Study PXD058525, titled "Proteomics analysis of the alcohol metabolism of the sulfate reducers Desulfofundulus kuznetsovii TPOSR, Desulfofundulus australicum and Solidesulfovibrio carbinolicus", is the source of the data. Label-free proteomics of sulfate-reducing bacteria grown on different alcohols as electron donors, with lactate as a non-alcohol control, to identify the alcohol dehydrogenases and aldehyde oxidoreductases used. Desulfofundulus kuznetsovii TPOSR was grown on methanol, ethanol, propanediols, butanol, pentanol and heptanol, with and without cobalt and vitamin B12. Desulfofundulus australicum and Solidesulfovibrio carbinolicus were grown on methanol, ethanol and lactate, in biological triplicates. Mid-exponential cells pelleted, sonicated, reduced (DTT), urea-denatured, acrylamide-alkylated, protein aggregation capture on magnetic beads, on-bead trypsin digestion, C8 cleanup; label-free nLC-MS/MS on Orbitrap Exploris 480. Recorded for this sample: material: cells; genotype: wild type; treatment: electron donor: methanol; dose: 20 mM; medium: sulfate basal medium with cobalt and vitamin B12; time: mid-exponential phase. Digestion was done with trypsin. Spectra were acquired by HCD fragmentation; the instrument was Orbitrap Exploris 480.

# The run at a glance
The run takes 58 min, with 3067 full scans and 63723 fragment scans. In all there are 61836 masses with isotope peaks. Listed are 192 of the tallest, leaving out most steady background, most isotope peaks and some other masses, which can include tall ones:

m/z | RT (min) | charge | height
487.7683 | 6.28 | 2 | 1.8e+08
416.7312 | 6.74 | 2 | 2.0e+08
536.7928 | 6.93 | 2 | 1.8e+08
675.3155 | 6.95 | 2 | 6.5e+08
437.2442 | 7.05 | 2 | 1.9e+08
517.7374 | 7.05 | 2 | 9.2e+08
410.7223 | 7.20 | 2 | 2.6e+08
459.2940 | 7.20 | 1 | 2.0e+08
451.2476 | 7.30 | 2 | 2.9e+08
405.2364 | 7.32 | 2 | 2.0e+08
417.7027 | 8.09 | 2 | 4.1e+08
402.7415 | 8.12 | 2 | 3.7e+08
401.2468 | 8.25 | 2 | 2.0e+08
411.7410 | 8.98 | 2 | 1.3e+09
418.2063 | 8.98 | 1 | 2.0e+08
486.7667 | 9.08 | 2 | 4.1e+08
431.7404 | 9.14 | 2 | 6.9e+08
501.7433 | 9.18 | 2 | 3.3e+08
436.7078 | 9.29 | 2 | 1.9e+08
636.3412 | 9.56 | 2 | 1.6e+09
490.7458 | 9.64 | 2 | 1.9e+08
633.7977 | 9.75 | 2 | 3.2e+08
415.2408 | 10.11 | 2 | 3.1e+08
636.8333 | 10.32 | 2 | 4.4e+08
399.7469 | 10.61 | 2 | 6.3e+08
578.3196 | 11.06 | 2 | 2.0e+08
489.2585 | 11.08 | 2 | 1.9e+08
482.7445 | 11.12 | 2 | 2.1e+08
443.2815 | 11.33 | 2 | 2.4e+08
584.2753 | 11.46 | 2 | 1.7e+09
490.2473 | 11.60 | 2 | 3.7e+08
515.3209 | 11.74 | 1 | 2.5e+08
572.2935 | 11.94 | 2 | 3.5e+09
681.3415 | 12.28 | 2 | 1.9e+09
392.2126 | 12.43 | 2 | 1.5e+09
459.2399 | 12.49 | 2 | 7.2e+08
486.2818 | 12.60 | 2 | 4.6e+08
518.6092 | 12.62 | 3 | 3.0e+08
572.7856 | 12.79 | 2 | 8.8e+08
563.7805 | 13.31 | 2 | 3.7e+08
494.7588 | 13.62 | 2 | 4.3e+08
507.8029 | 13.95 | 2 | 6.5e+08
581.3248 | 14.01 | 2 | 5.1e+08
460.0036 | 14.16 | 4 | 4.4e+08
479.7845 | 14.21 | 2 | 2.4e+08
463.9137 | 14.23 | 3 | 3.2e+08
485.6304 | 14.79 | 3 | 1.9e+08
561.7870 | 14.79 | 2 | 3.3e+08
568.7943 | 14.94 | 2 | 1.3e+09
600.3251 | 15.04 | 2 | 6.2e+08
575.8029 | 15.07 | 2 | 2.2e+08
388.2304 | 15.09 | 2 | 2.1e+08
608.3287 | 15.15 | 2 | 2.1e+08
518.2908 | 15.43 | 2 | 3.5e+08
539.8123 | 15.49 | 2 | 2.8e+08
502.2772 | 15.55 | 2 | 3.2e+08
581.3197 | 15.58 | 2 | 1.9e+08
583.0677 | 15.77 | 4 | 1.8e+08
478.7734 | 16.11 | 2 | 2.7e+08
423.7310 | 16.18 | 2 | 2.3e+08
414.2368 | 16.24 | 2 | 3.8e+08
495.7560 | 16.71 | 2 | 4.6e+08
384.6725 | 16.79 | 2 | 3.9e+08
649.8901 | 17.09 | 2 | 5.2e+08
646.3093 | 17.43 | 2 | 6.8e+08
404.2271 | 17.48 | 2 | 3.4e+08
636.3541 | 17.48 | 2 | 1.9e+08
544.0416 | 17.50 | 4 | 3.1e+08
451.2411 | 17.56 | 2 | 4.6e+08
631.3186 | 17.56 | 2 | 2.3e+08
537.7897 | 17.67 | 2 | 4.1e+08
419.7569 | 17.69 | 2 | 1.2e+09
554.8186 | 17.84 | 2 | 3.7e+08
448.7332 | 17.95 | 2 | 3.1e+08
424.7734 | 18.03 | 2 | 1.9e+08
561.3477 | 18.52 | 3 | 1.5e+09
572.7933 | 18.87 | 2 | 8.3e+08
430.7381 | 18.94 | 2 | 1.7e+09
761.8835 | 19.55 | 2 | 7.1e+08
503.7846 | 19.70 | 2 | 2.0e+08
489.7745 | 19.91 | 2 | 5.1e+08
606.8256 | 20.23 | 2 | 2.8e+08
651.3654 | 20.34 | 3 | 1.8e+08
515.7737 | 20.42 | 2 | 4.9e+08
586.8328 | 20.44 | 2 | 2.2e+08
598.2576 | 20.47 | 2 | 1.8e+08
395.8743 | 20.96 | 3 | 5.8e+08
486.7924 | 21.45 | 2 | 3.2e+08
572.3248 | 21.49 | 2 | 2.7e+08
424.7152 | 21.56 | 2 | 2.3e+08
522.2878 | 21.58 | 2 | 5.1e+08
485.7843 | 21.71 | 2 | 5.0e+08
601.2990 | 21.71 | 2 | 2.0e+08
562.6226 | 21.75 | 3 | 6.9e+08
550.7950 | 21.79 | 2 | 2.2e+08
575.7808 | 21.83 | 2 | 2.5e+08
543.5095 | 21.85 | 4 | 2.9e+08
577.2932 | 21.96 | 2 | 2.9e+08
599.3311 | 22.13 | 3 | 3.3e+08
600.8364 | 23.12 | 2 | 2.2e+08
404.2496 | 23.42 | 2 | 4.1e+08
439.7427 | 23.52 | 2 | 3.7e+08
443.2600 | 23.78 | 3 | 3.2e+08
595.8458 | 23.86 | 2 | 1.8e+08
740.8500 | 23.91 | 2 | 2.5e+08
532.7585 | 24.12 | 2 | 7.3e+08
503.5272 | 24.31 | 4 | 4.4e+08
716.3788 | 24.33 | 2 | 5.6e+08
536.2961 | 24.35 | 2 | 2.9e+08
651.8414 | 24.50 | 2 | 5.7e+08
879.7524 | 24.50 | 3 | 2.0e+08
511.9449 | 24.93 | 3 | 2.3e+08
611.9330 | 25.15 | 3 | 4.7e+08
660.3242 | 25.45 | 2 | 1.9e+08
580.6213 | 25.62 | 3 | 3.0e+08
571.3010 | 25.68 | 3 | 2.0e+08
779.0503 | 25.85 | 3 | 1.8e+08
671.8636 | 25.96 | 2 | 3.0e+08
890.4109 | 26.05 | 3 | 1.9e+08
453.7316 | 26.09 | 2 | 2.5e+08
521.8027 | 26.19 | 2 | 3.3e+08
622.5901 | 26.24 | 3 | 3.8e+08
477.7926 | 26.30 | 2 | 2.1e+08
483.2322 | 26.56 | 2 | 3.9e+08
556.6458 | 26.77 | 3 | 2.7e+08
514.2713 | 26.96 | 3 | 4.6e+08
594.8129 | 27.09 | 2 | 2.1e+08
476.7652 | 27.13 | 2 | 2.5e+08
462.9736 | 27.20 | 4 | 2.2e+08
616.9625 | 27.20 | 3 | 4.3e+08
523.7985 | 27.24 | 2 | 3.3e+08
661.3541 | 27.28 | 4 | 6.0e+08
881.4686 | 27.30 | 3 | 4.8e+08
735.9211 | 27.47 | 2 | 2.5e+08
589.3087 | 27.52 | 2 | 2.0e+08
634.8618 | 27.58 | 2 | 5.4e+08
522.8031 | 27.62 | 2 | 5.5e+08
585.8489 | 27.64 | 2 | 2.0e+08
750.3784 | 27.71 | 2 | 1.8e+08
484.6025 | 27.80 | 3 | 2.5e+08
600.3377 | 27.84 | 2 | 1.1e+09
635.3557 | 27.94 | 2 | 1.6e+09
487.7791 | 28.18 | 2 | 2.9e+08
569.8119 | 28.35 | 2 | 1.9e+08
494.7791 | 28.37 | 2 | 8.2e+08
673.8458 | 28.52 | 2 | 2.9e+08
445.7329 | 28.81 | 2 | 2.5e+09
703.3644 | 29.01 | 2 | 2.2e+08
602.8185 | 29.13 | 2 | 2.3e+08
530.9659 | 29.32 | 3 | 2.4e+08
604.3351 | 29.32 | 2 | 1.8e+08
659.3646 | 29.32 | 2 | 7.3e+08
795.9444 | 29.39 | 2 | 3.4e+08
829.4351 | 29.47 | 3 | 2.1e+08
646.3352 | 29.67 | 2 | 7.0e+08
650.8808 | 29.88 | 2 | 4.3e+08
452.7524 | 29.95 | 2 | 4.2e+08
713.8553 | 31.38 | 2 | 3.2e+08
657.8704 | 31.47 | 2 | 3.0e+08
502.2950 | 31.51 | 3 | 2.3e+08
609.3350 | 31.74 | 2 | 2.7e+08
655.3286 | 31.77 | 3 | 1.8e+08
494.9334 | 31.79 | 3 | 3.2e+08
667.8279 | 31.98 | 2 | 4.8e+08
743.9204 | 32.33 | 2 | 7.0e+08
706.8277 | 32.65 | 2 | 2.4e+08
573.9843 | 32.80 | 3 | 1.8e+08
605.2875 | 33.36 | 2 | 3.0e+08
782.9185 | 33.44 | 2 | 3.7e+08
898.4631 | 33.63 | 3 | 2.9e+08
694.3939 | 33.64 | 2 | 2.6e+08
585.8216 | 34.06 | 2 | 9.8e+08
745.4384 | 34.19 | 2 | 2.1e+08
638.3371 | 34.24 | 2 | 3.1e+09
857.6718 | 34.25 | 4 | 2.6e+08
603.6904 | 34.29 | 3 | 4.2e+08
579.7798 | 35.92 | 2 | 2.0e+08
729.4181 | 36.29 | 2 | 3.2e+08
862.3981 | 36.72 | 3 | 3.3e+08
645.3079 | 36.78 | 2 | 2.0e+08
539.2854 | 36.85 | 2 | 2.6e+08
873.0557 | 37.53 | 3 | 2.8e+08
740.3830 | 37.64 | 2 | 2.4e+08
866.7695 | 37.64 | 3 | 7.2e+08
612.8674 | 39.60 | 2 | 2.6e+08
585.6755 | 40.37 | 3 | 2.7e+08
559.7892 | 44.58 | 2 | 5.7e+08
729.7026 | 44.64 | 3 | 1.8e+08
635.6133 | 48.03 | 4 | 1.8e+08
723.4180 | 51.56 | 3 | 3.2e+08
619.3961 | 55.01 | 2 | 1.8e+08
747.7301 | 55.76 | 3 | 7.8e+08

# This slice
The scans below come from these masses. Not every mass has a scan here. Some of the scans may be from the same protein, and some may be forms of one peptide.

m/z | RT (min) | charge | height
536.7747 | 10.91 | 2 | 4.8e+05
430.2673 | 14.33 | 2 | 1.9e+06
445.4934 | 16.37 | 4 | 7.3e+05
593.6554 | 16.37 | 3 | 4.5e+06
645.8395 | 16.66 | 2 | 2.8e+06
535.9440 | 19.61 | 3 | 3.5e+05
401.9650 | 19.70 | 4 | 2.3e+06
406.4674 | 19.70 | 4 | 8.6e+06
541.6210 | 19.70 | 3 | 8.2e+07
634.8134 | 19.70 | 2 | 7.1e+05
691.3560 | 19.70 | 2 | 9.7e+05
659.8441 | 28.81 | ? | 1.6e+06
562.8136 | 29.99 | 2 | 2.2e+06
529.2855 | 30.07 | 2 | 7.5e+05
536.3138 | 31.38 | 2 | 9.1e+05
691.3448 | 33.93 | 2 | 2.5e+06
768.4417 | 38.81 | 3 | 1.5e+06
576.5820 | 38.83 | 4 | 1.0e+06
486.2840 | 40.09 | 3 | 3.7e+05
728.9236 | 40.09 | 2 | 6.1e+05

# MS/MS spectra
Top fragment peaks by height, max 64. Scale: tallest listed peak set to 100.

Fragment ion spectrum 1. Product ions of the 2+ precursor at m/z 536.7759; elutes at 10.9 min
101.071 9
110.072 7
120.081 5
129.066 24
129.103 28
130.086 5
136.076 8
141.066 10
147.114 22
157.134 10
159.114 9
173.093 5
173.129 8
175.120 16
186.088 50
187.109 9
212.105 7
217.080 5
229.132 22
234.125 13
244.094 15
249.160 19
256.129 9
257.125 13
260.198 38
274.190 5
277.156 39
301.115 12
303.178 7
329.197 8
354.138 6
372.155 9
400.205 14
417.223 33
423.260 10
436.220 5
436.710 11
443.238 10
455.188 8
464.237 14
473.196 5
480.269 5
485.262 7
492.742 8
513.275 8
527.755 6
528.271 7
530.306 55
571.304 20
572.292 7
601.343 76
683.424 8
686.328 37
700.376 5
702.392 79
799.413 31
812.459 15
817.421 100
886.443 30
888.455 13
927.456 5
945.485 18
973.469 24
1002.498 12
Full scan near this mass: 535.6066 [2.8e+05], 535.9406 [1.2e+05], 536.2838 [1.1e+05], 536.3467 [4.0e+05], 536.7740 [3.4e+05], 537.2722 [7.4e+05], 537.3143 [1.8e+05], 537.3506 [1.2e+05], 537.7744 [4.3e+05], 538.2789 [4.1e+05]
Top candidate: VSSLDQNPGR
Conf.: confident, 99%
Competing matches: none close
From: Transposase (C3Y92_20250, A0A4P6HRV7, Solidesulfovibrio carbinolicus)
Peak assignments:
101.071  Imm-Q
159.114  a2
175.120  y1
187.109  b2
256.129  b3-H2O
329.197  y3
400.205  y7++
443.238  y4
528.271  p-NH3++
571.304  y5
686.328  y6
799.413  y7
886.443  y8
973.469  y9

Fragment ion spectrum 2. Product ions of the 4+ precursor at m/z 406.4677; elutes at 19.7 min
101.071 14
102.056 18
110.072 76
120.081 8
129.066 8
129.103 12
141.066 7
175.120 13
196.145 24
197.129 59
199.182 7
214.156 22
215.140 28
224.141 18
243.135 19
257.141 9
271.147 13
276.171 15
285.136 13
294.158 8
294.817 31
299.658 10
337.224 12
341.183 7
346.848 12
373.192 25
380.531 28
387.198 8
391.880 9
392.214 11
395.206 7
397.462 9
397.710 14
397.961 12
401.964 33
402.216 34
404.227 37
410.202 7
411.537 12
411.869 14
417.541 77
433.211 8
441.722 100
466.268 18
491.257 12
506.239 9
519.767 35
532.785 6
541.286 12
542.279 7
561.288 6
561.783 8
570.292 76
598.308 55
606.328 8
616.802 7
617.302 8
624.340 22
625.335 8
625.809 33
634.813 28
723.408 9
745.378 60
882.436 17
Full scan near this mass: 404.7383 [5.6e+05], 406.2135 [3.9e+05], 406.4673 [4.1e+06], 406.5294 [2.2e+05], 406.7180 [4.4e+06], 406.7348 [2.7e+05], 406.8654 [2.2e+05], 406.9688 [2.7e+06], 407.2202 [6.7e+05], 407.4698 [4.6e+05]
Top candidate: QLLETGVHFGHQTR
Conf.: confident, 99%
Competing matches: none close
From: Small ribosomal subunit protein uS2 (rpsB, A0A4P6HGZ6, Solidesulfovibrio carbinolicus)
Peak assignments:
101.071  a1
102.056  Imm-E
110.072  Imm-H
120.081  Imm-F
175.120  y1
214.156  a2
215.140  internal LE-CO
224.141  b2-H2O
243.135  internal LE
257.141  internal HF-CO
271.147  y4++
276.171  y2
285.136  internal HF
294.158  internal GVH
294.817  y7+++
299.658  y5++
337.224  b3-H2O
346.848  y9+++
373.192  y6++
380.531  y10+++
387.198  y3-NH3
395.206  internal TGVH
401.964  p-H2O++++
402.216  p-H2O++++ 13C
404.227  y3
433.211  y7-NH3++
441.722  y7++
466.268  b4-H2O
491.257  y8++
519.767  y9++
532.785  b10-H2O++
541.286  y4
561.288  y10-H2O++
561.783  y10-NH3++
570.292  y10++
598.308  y5
624.340  b6-H2O
625.809  y11-H2O++
634.813  y11++
723.408  b7-H2O
745.378  y6
882.436  y7

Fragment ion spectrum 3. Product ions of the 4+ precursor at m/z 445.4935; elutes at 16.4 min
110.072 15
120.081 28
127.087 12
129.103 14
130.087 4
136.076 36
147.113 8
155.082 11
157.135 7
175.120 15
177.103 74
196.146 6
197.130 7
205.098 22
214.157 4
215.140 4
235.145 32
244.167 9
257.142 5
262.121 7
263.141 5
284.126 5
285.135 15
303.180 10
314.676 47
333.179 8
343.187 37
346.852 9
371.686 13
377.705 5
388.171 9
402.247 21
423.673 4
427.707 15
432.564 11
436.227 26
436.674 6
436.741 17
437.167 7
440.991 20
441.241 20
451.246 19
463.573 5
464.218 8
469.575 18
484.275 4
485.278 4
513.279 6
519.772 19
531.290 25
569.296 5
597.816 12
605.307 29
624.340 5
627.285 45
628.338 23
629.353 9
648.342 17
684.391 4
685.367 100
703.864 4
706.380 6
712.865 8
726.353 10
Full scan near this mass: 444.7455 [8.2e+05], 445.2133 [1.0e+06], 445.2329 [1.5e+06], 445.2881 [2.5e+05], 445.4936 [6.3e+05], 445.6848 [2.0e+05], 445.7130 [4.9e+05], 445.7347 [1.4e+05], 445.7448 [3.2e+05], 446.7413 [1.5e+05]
Against scan 2, this peptide measures about 156.10 Da heavier. Recurring here: that scan's y1. Shifted by that mass, divided by the ion's charge: that scan's y5++ to 377.705 (y6++ here), y6++ to 451.246 (y7++ here), y7++ to 519.772 (y8++ here), y7+++ to 346.852 (y8+++ here), y8++ to 569.296 (y9++ here).
Top candidate: QLLETGVHFGHQTRR
Conf.: confident, 99%
Competing matches: none close
From: Small ribosomal subunit protein uS2 (rpsB, A0A4P6HGZ6, Solidesulfovibrio carbinolicus)
Peak assignments:
110.072  Imm-H
120.081  Imm-F
175.120  y1
214.157  a2
346.852  y8+++
377.705  y6++
432.564  y11+++
440.991  p-H2O++++
441.241  p-NH3++++
451.246  y7++
484.275  b4
513.279  b9++
519.772  y8++
569.296  y9++
597.816  y10++
624.340  b6-H2O
648.342  y11++
703.864  y12-H2O++
712.865  y12++
Probably mixed in: YVYMGEK, charge 2, m/z 445.21; its peaks: y1 147.113, b2 263.141, y3 333.179, y4 464.218, y5 627.285, y6 726.353

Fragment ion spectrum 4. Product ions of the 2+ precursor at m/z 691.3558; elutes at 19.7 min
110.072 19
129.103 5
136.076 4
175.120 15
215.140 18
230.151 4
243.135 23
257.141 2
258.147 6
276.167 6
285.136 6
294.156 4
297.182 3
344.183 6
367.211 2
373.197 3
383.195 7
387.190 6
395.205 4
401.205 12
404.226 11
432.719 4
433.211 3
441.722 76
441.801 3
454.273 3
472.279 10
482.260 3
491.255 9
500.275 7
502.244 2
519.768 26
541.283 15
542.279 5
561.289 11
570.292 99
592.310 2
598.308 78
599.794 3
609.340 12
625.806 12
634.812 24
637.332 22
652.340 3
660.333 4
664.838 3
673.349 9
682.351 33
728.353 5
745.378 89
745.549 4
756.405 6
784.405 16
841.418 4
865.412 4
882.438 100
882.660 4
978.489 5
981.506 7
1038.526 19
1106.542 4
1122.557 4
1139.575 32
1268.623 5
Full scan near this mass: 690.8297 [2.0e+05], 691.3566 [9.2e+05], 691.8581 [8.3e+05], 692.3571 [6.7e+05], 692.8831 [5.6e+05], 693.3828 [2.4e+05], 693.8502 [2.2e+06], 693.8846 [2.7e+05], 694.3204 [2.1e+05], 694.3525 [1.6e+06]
Against scan 2, the neutral mass is about 241.14 Da lighter. The two peak together, so the shorter may have broken off the longer in the ion source. The peaks in common include that scan's y5, y6, y7, y7++, y8++, y9++, y10++ and y11++.
Top candidate: LETGVHFGHQTR
Conf.: confident, 99%
Competing matches: none close
From: Small ribosomal subunit protein uS2 (rpsB, A0A4P6HGZ6, Solidesulfovibrio carbinolicus)
Peak assignments:
110.072  Imm-H
175.120  y1
215.140  a2
243.135  b2
257.141  internal HF-CO
258.147  internal TGV
276.167  y2
285.136  internal HF
294.156  internal GVH
344.183  b3
383.195  b4-H2O
387.190  internal ETGV
395.205  internal TGVH
401.205  b4
404.226  y3
432.719  y7-H2O++
433.211  y7-NH3++
441.722  y7++
472.279  a5
482.260  b5-H2O
491.255  y8++
500.275  b5
519.768  y9++
541.283  y4
561.289  y10-H2O++
570.292  y10++
598.308  y5
609.340  a6
625.806  y11-H2O++
634.812  y11++
637.332  b6
682.351  p-H2O++
728.353  y6-NH3
745.378  y6
756.405  a7
784.405  b7
841.418  b8
865.412  y7-NH3
882.438  y7
978.489  b9
981.506  y8
1038.526  y9
1106.542  b10
1122.557  y10-NH3
1139.575  y10
1268.623  y11

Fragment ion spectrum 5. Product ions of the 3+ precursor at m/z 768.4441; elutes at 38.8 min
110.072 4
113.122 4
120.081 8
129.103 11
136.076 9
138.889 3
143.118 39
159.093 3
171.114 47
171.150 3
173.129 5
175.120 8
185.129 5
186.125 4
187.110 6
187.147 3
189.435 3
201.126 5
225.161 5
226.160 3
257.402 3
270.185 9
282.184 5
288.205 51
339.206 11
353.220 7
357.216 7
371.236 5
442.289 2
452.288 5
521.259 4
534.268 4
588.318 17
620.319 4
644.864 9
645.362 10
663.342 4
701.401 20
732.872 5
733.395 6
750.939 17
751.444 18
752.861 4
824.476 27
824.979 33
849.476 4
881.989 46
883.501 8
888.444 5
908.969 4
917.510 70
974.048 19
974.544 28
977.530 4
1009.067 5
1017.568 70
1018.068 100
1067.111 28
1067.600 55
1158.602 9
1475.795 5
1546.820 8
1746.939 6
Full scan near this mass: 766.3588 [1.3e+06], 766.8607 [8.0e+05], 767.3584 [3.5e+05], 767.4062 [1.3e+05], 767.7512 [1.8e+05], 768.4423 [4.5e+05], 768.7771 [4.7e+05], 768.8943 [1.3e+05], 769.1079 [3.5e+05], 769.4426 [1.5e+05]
Top candidate: AVVSLADFVLIPTRPSPHDLR
Conf.: fairly confident, 90%
Competing matches: none close
From: Chromosome partitioning protein ParA (C3Y92_02320, A0A4P6HM31, Solidesulfovibrio carbinolicus)
Peak assignments:
110.072  Imm-H
120.081  Imm-F
143.118  a2
171.114  b2
173.129  internal SL-CO
175.120  y1
185.129  internal LA
187.110  internal VS
201.126  internal SL
270.185  b3
288.205  y2
339.206  b4-H2O
357.216  b4
452.288  b5-H2O
588.318  y10++
620.319  y5-NH3
644.864  y11++
645.362  y11++ 13C
701.401  y12++
750.939  y13++
751.444  y13++ 13C
824.476  y14++
824.979  b16-H2O++
881.989  y15++
917.510  y16++
974.048  y17++
974.544  y17++ 13C
977.530  y8
1017.568  y18++
1018.068  y18++ 13C
1067.111  y19++
1158.602  y10-NH3

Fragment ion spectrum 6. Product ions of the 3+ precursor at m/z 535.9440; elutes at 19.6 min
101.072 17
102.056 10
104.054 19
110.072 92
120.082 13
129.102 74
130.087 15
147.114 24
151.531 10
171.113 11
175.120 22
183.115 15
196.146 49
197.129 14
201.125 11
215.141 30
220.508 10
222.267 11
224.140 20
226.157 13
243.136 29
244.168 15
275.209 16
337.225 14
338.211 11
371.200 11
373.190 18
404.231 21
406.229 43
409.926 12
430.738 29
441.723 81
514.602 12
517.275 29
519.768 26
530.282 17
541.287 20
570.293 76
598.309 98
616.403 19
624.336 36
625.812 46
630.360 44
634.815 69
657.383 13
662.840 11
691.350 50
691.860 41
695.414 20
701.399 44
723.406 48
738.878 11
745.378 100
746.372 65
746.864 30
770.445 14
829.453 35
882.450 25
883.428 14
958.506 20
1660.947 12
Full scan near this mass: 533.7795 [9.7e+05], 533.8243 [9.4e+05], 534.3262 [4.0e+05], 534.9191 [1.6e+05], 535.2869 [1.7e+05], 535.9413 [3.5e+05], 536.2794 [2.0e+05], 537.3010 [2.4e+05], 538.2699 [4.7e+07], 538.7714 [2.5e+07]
Relative to scan 2, this peptide measures about 17.03 Da lighter. Recurring here: that scan's y4, y5, y6, y6++, y7++, y9++, y10++ and y11++.
Top candidate: [Gln->pyro-Glu]-QLLETGVHFGHQTR
Conf.: confident, 99%
Competing matches: none close
From: Small ribosomal subunit protein uS2 (rpsB, A0A4P6HGZ6, Solidesulfovibrio carbinolicus)
Peak assignments:
101.072  Imm-Q
102.056  Imm-E
110.072  Imm-H
120.082  Imm-F
175.120  y1
197.129  a2
338.211  b3
373.190  y6++
404.231  y3
441.723  y7++
519.768  y9++
541.287  y4
570.293  y10++
598.309  y5
625.812  y11-H2O++
634.815  y11++
691.350  y12++
745.378  y6
Probably mixed in: IEQALADVGR, charge 2, m/z 536.30; its peaks: b2 243.136, y5 517.275, y6 630.360, y7 701.399, y8 829.453, y9 958.506

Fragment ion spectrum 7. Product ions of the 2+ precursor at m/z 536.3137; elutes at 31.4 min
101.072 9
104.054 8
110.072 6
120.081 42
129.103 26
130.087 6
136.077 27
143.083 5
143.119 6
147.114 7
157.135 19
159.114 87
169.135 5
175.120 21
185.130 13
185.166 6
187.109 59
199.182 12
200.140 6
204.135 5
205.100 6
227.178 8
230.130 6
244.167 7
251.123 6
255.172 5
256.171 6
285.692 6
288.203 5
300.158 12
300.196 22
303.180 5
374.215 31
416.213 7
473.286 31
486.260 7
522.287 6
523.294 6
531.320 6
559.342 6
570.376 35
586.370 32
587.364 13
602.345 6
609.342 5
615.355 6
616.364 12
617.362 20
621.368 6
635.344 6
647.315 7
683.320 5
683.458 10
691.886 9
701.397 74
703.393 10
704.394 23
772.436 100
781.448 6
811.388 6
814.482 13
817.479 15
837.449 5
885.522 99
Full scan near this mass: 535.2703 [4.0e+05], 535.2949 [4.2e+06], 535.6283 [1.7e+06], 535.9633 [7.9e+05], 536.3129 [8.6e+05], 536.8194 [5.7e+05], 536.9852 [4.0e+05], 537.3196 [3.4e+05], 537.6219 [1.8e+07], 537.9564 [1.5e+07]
Top candidate: SVLADLVAQR
Conf.: confident, 99%
Competing matches: none close
From: Glycosyltransferase RgtA/B/C/D-like domain-containing protein (C3Y92_03840, A0A4P6HH27, Solidesulfovibrio carbinolicus)
Peak assignments:
101.072  Imm-Q
157.135  internal LA-CO
159.114  a2
175.120  y1
185.130  internal LA
187.109  b2
300.158  internal LAD
300.196  b3
303.180  y2
374.215  y3
473.286  y4
486.260  b5
586.370  y5
701.397  y6
772.436  y7
885.522  y8

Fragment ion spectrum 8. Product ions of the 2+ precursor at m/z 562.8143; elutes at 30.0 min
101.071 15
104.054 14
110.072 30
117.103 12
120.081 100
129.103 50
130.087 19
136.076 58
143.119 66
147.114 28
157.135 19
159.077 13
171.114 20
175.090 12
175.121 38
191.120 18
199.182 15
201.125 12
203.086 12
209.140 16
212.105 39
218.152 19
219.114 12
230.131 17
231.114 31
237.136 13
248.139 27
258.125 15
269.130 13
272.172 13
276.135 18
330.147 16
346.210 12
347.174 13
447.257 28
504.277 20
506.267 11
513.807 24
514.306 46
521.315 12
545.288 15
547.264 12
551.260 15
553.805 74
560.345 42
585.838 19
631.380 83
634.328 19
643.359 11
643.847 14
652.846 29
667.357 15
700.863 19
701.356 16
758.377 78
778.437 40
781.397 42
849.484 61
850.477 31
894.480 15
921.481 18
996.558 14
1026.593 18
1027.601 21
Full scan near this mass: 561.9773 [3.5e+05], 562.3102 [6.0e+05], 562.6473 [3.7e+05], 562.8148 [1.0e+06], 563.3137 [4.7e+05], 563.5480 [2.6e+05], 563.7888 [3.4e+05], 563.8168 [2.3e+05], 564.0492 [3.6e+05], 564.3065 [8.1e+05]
Top candidate: QFAFALTQAK
Conf.: confident, 99%
Competing matches: none close
From: Chromosome partitioning protein ParA (C3Y92_02320, A0A4P6HM31, Solidesulfovibrio carbinolicus)
Peak assignments:
101.071  a1
120.081  Imm-F
129.103  y1-H2O
130.087  y1-NH3
147.114  y1
201.125  y2-NH3
218.152  y2
248.139  a2
258.125  b2-H2O
276.135  b2
330.147  b3-NH3
346.210  y3
347.174  b3
447.257  y4
547.264  b5-H2O
553.805  p-H2O++
560.345  y5
631.380  y6
849.484  y8
996.558  y9
Probably mixed in: GTALFQEMVK, charge 2, m/z 562.30; its peaks: b2 159.077, y4 506.267, y5 634.328, y6 781.397, y7 894.480

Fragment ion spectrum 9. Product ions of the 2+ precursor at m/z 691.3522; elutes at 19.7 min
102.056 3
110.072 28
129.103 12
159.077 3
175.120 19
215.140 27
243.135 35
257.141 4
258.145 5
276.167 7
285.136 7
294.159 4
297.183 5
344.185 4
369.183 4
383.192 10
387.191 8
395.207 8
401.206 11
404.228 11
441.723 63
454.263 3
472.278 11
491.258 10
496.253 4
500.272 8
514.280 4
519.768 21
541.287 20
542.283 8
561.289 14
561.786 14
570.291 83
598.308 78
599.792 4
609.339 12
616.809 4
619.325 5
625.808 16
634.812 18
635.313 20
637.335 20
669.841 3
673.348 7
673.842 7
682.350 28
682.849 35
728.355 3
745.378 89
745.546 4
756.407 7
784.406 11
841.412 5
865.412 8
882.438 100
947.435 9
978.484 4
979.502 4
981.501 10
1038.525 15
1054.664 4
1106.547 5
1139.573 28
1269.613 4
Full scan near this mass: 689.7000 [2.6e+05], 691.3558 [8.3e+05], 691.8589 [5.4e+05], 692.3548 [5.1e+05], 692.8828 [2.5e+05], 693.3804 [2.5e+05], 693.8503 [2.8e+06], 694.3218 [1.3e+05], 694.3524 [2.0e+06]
Same precursor as scan 4 and at about the same time. The peaks in common include scan 4's y7++, y8, y8++, y9, y9++, y10, y10++ and y11++.
Top candidate: LETGVHFGHQTR
Conf.: confident, 99%
Competing matches: none close
From: Small ribosomal subunit protein uS2 (rpsB, A0A4P6HGZ6, Solidesulfovibrio carbinolicus)
Peak assignments:
102.056  Imm-E
110.072  Imm-H
159.077  internal TG
175.120  y1
215.140  a2
243.135  b2
257.141  internal HF-CO
258.145  internal TGV
276.167  y2
285.136  internal HF
294.159  internal GVH
344.185  b3
383.192  b4-H2O
387.191  internal ETGV
395.207  internal TGVH
401.206  b4
404.228  y3
441.723  y7++
472.278  a5
491.258  y8++
500.272  b5
519.768  y9++
541.287  y4
561.289  y10-H2O++
561.786  y10-NH3++
570.291  y10++
598.308  y5
609.339  a6
619.325  b6-H2O
625.808  y11-H2O++
634.812  y11++
635.313  y11++ 13C
637.335  b6
682.350  p-H2O++
682.849  p-NH3++
728.355  y6-NH3
745.378  y6
756.407  a7
784.406  b7
841.412  b8
865.412  y7-NH3
882.438  y7
978.484  b9
981.501  y8
1038.525  y9
1106.547  b10
1139.573  y10

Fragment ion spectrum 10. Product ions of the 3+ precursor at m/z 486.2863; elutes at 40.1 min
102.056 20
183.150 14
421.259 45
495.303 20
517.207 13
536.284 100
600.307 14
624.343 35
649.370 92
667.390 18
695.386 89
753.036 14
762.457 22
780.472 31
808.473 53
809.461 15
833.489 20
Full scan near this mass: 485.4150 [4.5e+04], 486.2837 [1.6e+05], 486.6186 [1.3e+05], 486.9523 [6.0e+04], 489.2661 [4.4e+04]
Top candidate: RPQLEALLDFVR
Conf.: confident, 99%
Competing matches: none close
From: Transposase (C3Y92_20250, A0A4P6HRV7, Solidesulfovibrio carbinolicus)
Peak assignments:
102.056  Imm-E
421.259  y3
495.303  b4
536.284  y4
624.343  b5
649.370  y5
667.390  a6
695.386  b6
762.457  y6
780.472  a7
808.473  b7
833.489  y7

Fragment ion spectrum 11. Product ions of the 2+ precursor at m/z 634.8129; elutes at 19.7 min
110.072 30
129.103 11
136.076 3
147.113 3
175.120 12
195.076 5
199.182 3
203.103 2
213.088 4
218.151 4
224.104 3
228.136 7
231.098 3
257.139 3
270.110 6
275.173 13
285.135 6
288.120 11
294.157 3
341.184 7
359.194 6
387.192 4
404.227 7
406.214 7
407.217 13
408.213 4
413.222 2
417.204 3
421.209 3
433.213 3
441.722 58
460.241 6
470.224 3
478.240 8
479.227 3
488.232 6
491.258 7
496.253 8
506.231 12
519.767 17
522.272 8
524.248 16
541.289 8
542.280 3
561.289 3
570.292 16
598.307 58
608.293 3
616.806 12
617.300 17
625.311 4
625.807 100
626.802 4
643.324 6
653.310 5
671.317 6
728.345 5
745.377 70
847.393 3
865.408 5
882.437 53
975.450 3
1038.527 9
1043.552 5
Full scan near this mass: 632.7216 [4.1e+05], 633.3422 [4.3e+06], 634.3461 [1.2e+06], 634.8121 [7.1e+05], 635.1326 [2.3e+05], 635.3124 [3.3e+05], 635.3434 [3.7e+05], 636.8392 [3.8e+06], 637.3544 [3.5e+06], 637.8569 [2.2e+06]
Compared with scan 9, the neutral mass is about 113.08 Da lighter. The two peak together, so the shorter may have broken off the longer in the ion source. Shared peaks include scan 9's y5, y6, y7, y7++, y8++, y9, y9++ and y10++. Moved by the same mass: that scan's b4 to 288.120 (b3 here), b5 to 387.192 (b4 here), b6 to 524.248 (b5 here), b7 to 671.317 (b6 here), b8 to 728.345 (b7 here).
Top candidate: ETGVHFGHQTR
Conf.: confident, 99%
Competing matches: none close
From: Small ribosomal subunit protein uS2 (rpsB, A0A4P6HGZ6, Solidesulfovibrio carbinolicus)
Peak assignments:
110.072  Imm-H
175.120  y1
203.103  a2
213.088  b2-H2O
231.098  b2
257.139  internal HF-CO
270.110  b3-H2O
285.135  internal HF
288.120  b3
294.157  internal GVH
359.194  a4
387.192  b4
404.227  y3
433.213  y7-NH3++
441.722  y7++
488.232  b9-H2O++
491.258  y8++
496.253  a5
519.767  y9++
524.248  b5
541.289  y4
561.289  y10-H2O++
570.292  y10++
598.307  y5
625.807  p-H2O++
643.324  a6
653.310  b6-H2O
671.317  b6
728.345  b7
745.377  y6
847.393  b8-H2O
882.437  y7
975.450  b9-H2O
1038.527  y9

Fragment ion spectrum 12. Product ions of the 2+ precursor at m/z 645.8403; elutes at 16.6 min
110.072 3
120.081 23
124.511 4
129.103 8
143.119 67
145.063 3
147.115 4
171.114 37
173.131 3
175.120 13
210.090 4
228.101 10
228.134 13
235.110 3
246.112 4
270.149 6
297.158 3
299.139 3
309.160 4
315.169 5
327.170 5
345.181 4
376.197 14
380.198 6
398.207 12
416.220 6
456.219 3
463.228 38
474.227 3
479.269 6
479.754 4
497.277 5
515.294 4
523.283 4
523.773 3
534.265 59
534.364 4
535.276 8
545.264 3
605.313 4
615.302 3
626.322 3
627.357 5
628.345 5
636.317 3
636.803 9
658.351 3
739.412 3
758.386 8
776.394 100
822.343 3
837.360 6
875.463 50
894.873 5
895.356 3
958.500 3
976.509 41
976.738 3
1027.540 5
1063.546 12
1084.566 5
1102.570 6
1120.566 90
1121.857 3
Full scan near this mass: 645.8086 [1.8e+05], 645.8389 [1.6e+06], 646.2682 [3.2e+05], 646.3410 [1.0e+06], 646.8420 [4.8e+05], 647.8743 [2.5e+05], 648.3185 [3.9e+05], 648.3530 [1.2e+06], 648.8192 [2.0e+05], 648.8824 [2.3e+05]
Top candidate: AVGSTVELASGSGR
Conf.: confident, 99%
Competing matches: none close
From: Chromosome partitioning protein ParA (C3Y92_02320, A0A4P6HM31, Solidesulfovibrio carbinolicus)
Peak assignments:
143.119  a2
145.063  internal GS
171.114  b2
175.120  y1
228.101  internal GST-H2O
228.134  b3
246.112  internal GST
297.158  b4-H2O
315.169  b4
345.181  internal VGST
376.197  y4
398.207  b5-H2O
416.220  b5
463.228  y5
479.754  y10-H2O++
497.277  b6-H2O
534.265  y6
626.322  b7-H2O
758.386  y8-H2O
776.394  y8
875.463  y9
958.500  y10-H2O
976.509  y10
1063.546  y11
1120.566  y12

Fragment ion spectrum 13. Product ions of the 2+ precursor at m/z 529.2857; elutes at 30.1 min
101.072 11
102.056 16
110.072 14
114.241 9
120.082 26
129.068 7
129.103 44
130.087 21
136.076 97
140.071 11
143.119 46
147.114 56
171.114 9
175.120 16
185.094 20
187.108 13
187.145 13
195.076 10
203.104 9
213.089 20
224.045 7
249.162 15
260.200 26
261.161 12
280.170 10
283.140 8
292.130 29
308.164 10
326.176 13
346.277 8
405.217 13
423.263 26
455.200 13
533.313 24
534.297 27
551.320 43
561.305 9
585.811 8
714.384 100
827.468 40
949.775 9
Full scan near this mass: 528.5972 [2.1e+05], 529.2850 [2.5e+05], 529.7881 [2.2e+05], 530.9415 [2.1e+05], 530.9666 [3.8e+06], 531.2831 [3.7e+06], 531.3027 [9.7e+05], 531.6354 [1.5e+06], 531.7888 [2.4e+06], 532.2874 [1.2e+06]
Top candidate: ETLYQYLK
Conf.: confident, 99%
Competing matches: none close
From: Transposase (C3Y92_20250, A0A4P6HRV7, Solidesulfovibrio carbinolicus)
Peak assignments:
101.072  Imm-Q
102.056  a1
129.103  y1-H2O
130.087  y1-NH3
136.076  Imm-Y
147.114  y1
203.104  a2
213.089  b2-H2O
260.200  y2
292.130  internal YQ
326.176  b3-H2O
405.217  internal LYQ
423.263  y3
533.313  y4-H2O
534.297  y4-NH3
551.320  y4
714.384  y5
827.468  y6

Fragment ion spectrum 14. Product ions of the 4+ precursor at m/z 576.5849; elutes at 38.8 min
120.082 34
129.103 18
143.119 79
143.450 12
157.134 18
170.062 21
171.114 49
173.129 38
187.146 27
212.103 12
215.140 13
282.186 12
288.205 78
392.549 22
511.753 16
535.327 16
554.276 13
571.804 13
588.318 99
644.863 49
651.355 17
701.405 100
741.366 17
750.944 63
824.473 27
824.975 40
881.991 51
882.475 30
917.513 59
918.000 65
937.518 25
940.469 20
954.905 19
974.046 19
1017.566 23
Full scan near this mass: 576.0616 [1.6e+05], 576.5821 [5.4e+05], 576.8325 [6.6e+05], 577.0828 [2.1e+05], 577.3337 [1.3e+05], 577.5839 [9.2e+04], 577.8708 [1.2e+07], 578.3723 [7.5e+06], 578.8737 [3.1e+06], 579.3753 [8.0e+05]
Same neutral mass as scan 5, at another charge and at about the same time. Recurring here: scan 5's y11++, y12++, y13++, y14++, y15++, y16++, y17++ and y18++.
Top candidate: AVVSLADFVLIPTRPSPHDLR
Conf.: fairly confident, 90%
Competing matches: none close
From: Chromosome partitioning protein ParA (C3Y92_02320, A0A4P6HM31, Solidesulfovibrio carbinolicus)
Peak assignments:
120.082  Imm-F
143.119  a2
171.114  b2
288.205  y2
392.549  y10+++
588.318  y10++
644.863  y11++
701.405  y12++
750.944  y13++
824.473  y14++
824.975  b16-H2O++
881.991  y15++
917.513  y16++
974.046  y17++
1017.566  y18++

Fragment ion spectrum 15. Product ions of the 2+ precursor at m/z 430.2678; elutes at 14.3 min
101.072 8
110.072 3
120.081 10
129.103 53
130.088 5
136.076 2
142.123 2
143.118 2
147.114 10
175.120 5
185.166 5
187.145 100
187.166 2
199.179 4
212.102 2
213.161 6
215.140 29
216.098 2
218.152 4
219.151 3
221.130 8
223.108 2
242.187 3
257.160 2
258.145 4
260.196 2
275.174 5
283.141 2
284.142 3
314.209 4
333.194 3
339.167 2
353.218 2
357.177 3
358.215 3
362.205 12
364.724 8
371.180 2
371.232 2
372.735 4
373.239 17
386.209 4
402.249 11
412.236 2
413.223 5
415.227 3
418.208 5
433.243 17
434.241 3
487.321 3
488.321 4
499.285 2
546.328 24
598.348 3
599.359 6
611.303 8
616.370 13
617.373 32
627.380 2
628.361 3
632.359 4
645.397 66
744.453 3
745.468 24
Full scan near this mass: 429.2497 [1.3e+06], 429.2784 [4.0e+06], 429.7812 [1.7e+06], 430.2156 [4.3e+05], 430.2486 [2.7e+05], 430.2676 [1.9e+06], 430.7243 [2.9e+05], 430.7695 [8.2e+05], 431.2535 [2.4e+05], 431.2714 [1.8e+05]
Top candidate: TIVLASQK
Conf.: confident, 99%
Competing matches: none close
From: Chromosome partitioning protein ParA (C3Y92_02320, A0A4P6HM31, Solidesulfovibrio carbinolicus)
Peak assignments:
101.072  Imm-Q
129.103  y1-H2O
130.088  y1-NH3
147.114  y1
185.166  internal IV-CO
187.145  a2
213.161  internal IV
215.140  b2
216.098  internal SQ
257.160  y2-H2O
258.145  y2-NH3
275.174  y2
314.209  b3
362.205  y3
371.232  y7-NH3++
433.243  y4
546.328  y5
627.380  y6-H2O
645.397  y6

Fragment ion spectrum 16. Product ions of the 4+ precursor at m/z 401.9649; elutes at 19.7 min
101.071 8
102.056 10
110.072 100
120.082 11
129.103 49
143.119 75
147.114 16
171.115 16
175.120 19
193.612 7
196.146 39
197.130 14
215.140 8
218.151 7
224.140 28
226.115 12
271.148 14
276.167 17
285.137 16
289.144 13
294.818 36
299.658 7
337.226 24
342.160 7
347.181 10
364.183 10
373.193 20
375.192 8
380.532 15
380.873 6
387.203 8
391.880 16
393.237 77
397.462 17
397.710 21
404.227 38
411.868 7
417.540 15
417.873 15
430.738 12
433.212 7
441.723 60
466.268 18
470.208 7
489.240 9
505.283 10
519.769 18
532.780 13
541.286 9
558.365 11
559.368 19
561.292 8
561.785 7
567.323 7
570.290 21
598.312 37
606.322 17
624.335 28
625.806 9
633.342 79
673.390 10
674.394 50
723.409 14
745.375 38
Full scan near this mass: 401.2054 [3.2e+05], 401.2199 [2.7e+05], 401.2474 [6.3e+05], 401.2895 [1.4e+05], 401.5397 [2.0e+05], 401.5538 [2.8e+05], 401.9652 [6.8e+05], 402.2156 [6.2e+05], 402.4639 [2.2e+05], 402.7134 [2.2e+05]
Relative to scan 2, the neutral mass is about 18.01 Da lighter. Shared peaks include that scan's y4++, y5, y5++, y6, y6++, y7++, y7+++ and y9++. Moved by the same mass, divided by the ion's charge: scan 2's y10++ to 561.292, y11++ to 625.806.
Top candidate: QLLET[Dehydrated]GVHFGHQTR
Conf.: tentative, 50%
Competing matches: QLLE[Dehydrated]TGVHFGHQTR - doubtful, 35%
Localization is not certain.
From: Small ribosomal subunit protein uS2 (rpsB, A0A4P6HGZ6, Solidesulfovibrio carbinolicus)
Peak assignments for the leading candidate:
101.071  a1
102.056  Imm-E
110.072  Imm-H
120.082  Imm-F
175.120  y1
193.612  y3-H2O++
224.140  b2-H2O
271.148  y4++
276.167  y2
285.137  internal HF
294.818  y7+++
299.658  y5++
337.226  b3-H2O
342.160  internal HFG
364.183  y6-H2O++
373.193  y6++
387.203  y3-NH3
397.462  p-H2O++++
397.710  p-NH3++++
404.227  y3
417.540  y11+++
417.873  y11+++ 13C
430.738  b8++
433.212  y7-NH3++
441.723  y7++
466.268  b4-H2O
519.769  y9++
532.780  b10++
541.286  y4
561.292  y10++
567.323  b5
598.312  y5
606.322  b6-H2O
624.335  b6
625.806  y11++
723.409  b7
745.375  y6

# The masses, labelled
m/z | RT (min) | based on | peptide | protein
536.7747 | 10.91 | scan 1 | VSSLDQNPGR | Transposase (A0A4P6HRV7)
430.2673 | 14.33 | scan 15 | TIVLASQK | Chromosome partitioning protein ParA (A0A4P6HM31)
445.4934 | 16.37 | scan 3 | QLLETGVHFGHQTRR | rpsB
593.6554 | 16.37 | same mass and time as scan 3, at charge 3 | QLLETGVHFGHQTRR | rpsB
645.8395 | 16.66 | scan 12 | AVGSTVELASGSGR | Chromosome partitioning protein ParA (A0A4P6HM31)
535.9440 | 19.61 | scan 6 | [Gln->pyro-Glu]-QLLETGVHFGHQTR | rpsB
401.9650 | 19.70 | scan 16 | QLLET[Dehydrated]GVHFGHQTR (site uncertain) | rpsB
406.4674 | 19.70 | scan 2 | QLLETGVHFGHQTR | rpsB
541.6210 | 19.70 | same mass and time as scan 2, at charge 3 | QLLETGVHFGHQTR | rpsB
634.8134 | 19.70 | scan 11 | ETGVHFGHQTR | rpsB
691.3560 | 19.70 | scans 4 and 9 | LETGVHFGHQTR | rpsB
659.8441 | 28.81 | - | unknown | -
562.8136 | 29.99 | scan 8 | QFAFALTQAK | Chromosome partitioning protein ParA (A0A4P6HM31)
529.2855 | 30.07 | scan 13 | ETLYQYLK | Transposase (A0A4P6HRV7)
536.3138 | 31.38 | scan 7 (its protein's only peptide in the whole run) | SVLADLVAQR | Glycosyltransferase RgtA/B/C/D-like domain-containing protein (A0A4P6HH27) (rests on one peptide)
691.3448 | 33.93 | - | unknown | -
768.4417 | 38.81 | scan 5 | AVVSLADFVLIPTRPSPHDLR | Chromosome partitioning protein ParA (A0A4P6HM31)
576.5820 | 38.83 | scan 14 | AVVSLADFVLIPTRPSPHDLR | Chromosome partitioning protein ParA (A0A4P6HM31)
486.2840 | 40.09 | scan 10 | RPQLEALLDFVR | Transposase (A0A4P6HRV7)
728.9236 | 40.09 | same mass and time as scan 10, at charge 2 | RPQLEALLDFVR | Transposase (A0A4P6HRV7)

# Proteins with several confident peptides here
- Scans 1, 10 and 13: 3 peptides of Transposase (C3Y92_20250, A0A4P6HRV7, Solidesulfovibrio carbinolicus). These scans cover residues 11-20, 42-53 and 176-183 of its 186 residues.
- Scans 2, 3, 4, 6, 9, 11 and 16: 4 peptides of Small ribosomal subunit protein uS2 (rpsB, A0A4P6HGZ6, Solidesulfovibrio carbinolicus). These scans cover residues 8-22 of its 258 residues.
- Scans 5, 8, 12, 14 and 15: 4 peptides of Chromosome partitioning protein ParA (C3Y92_02320, A0A4P6HM31, Solidesulfovibrio carbinolicus). These scans cover residues 3-10 and 96-140 of its 211 residues.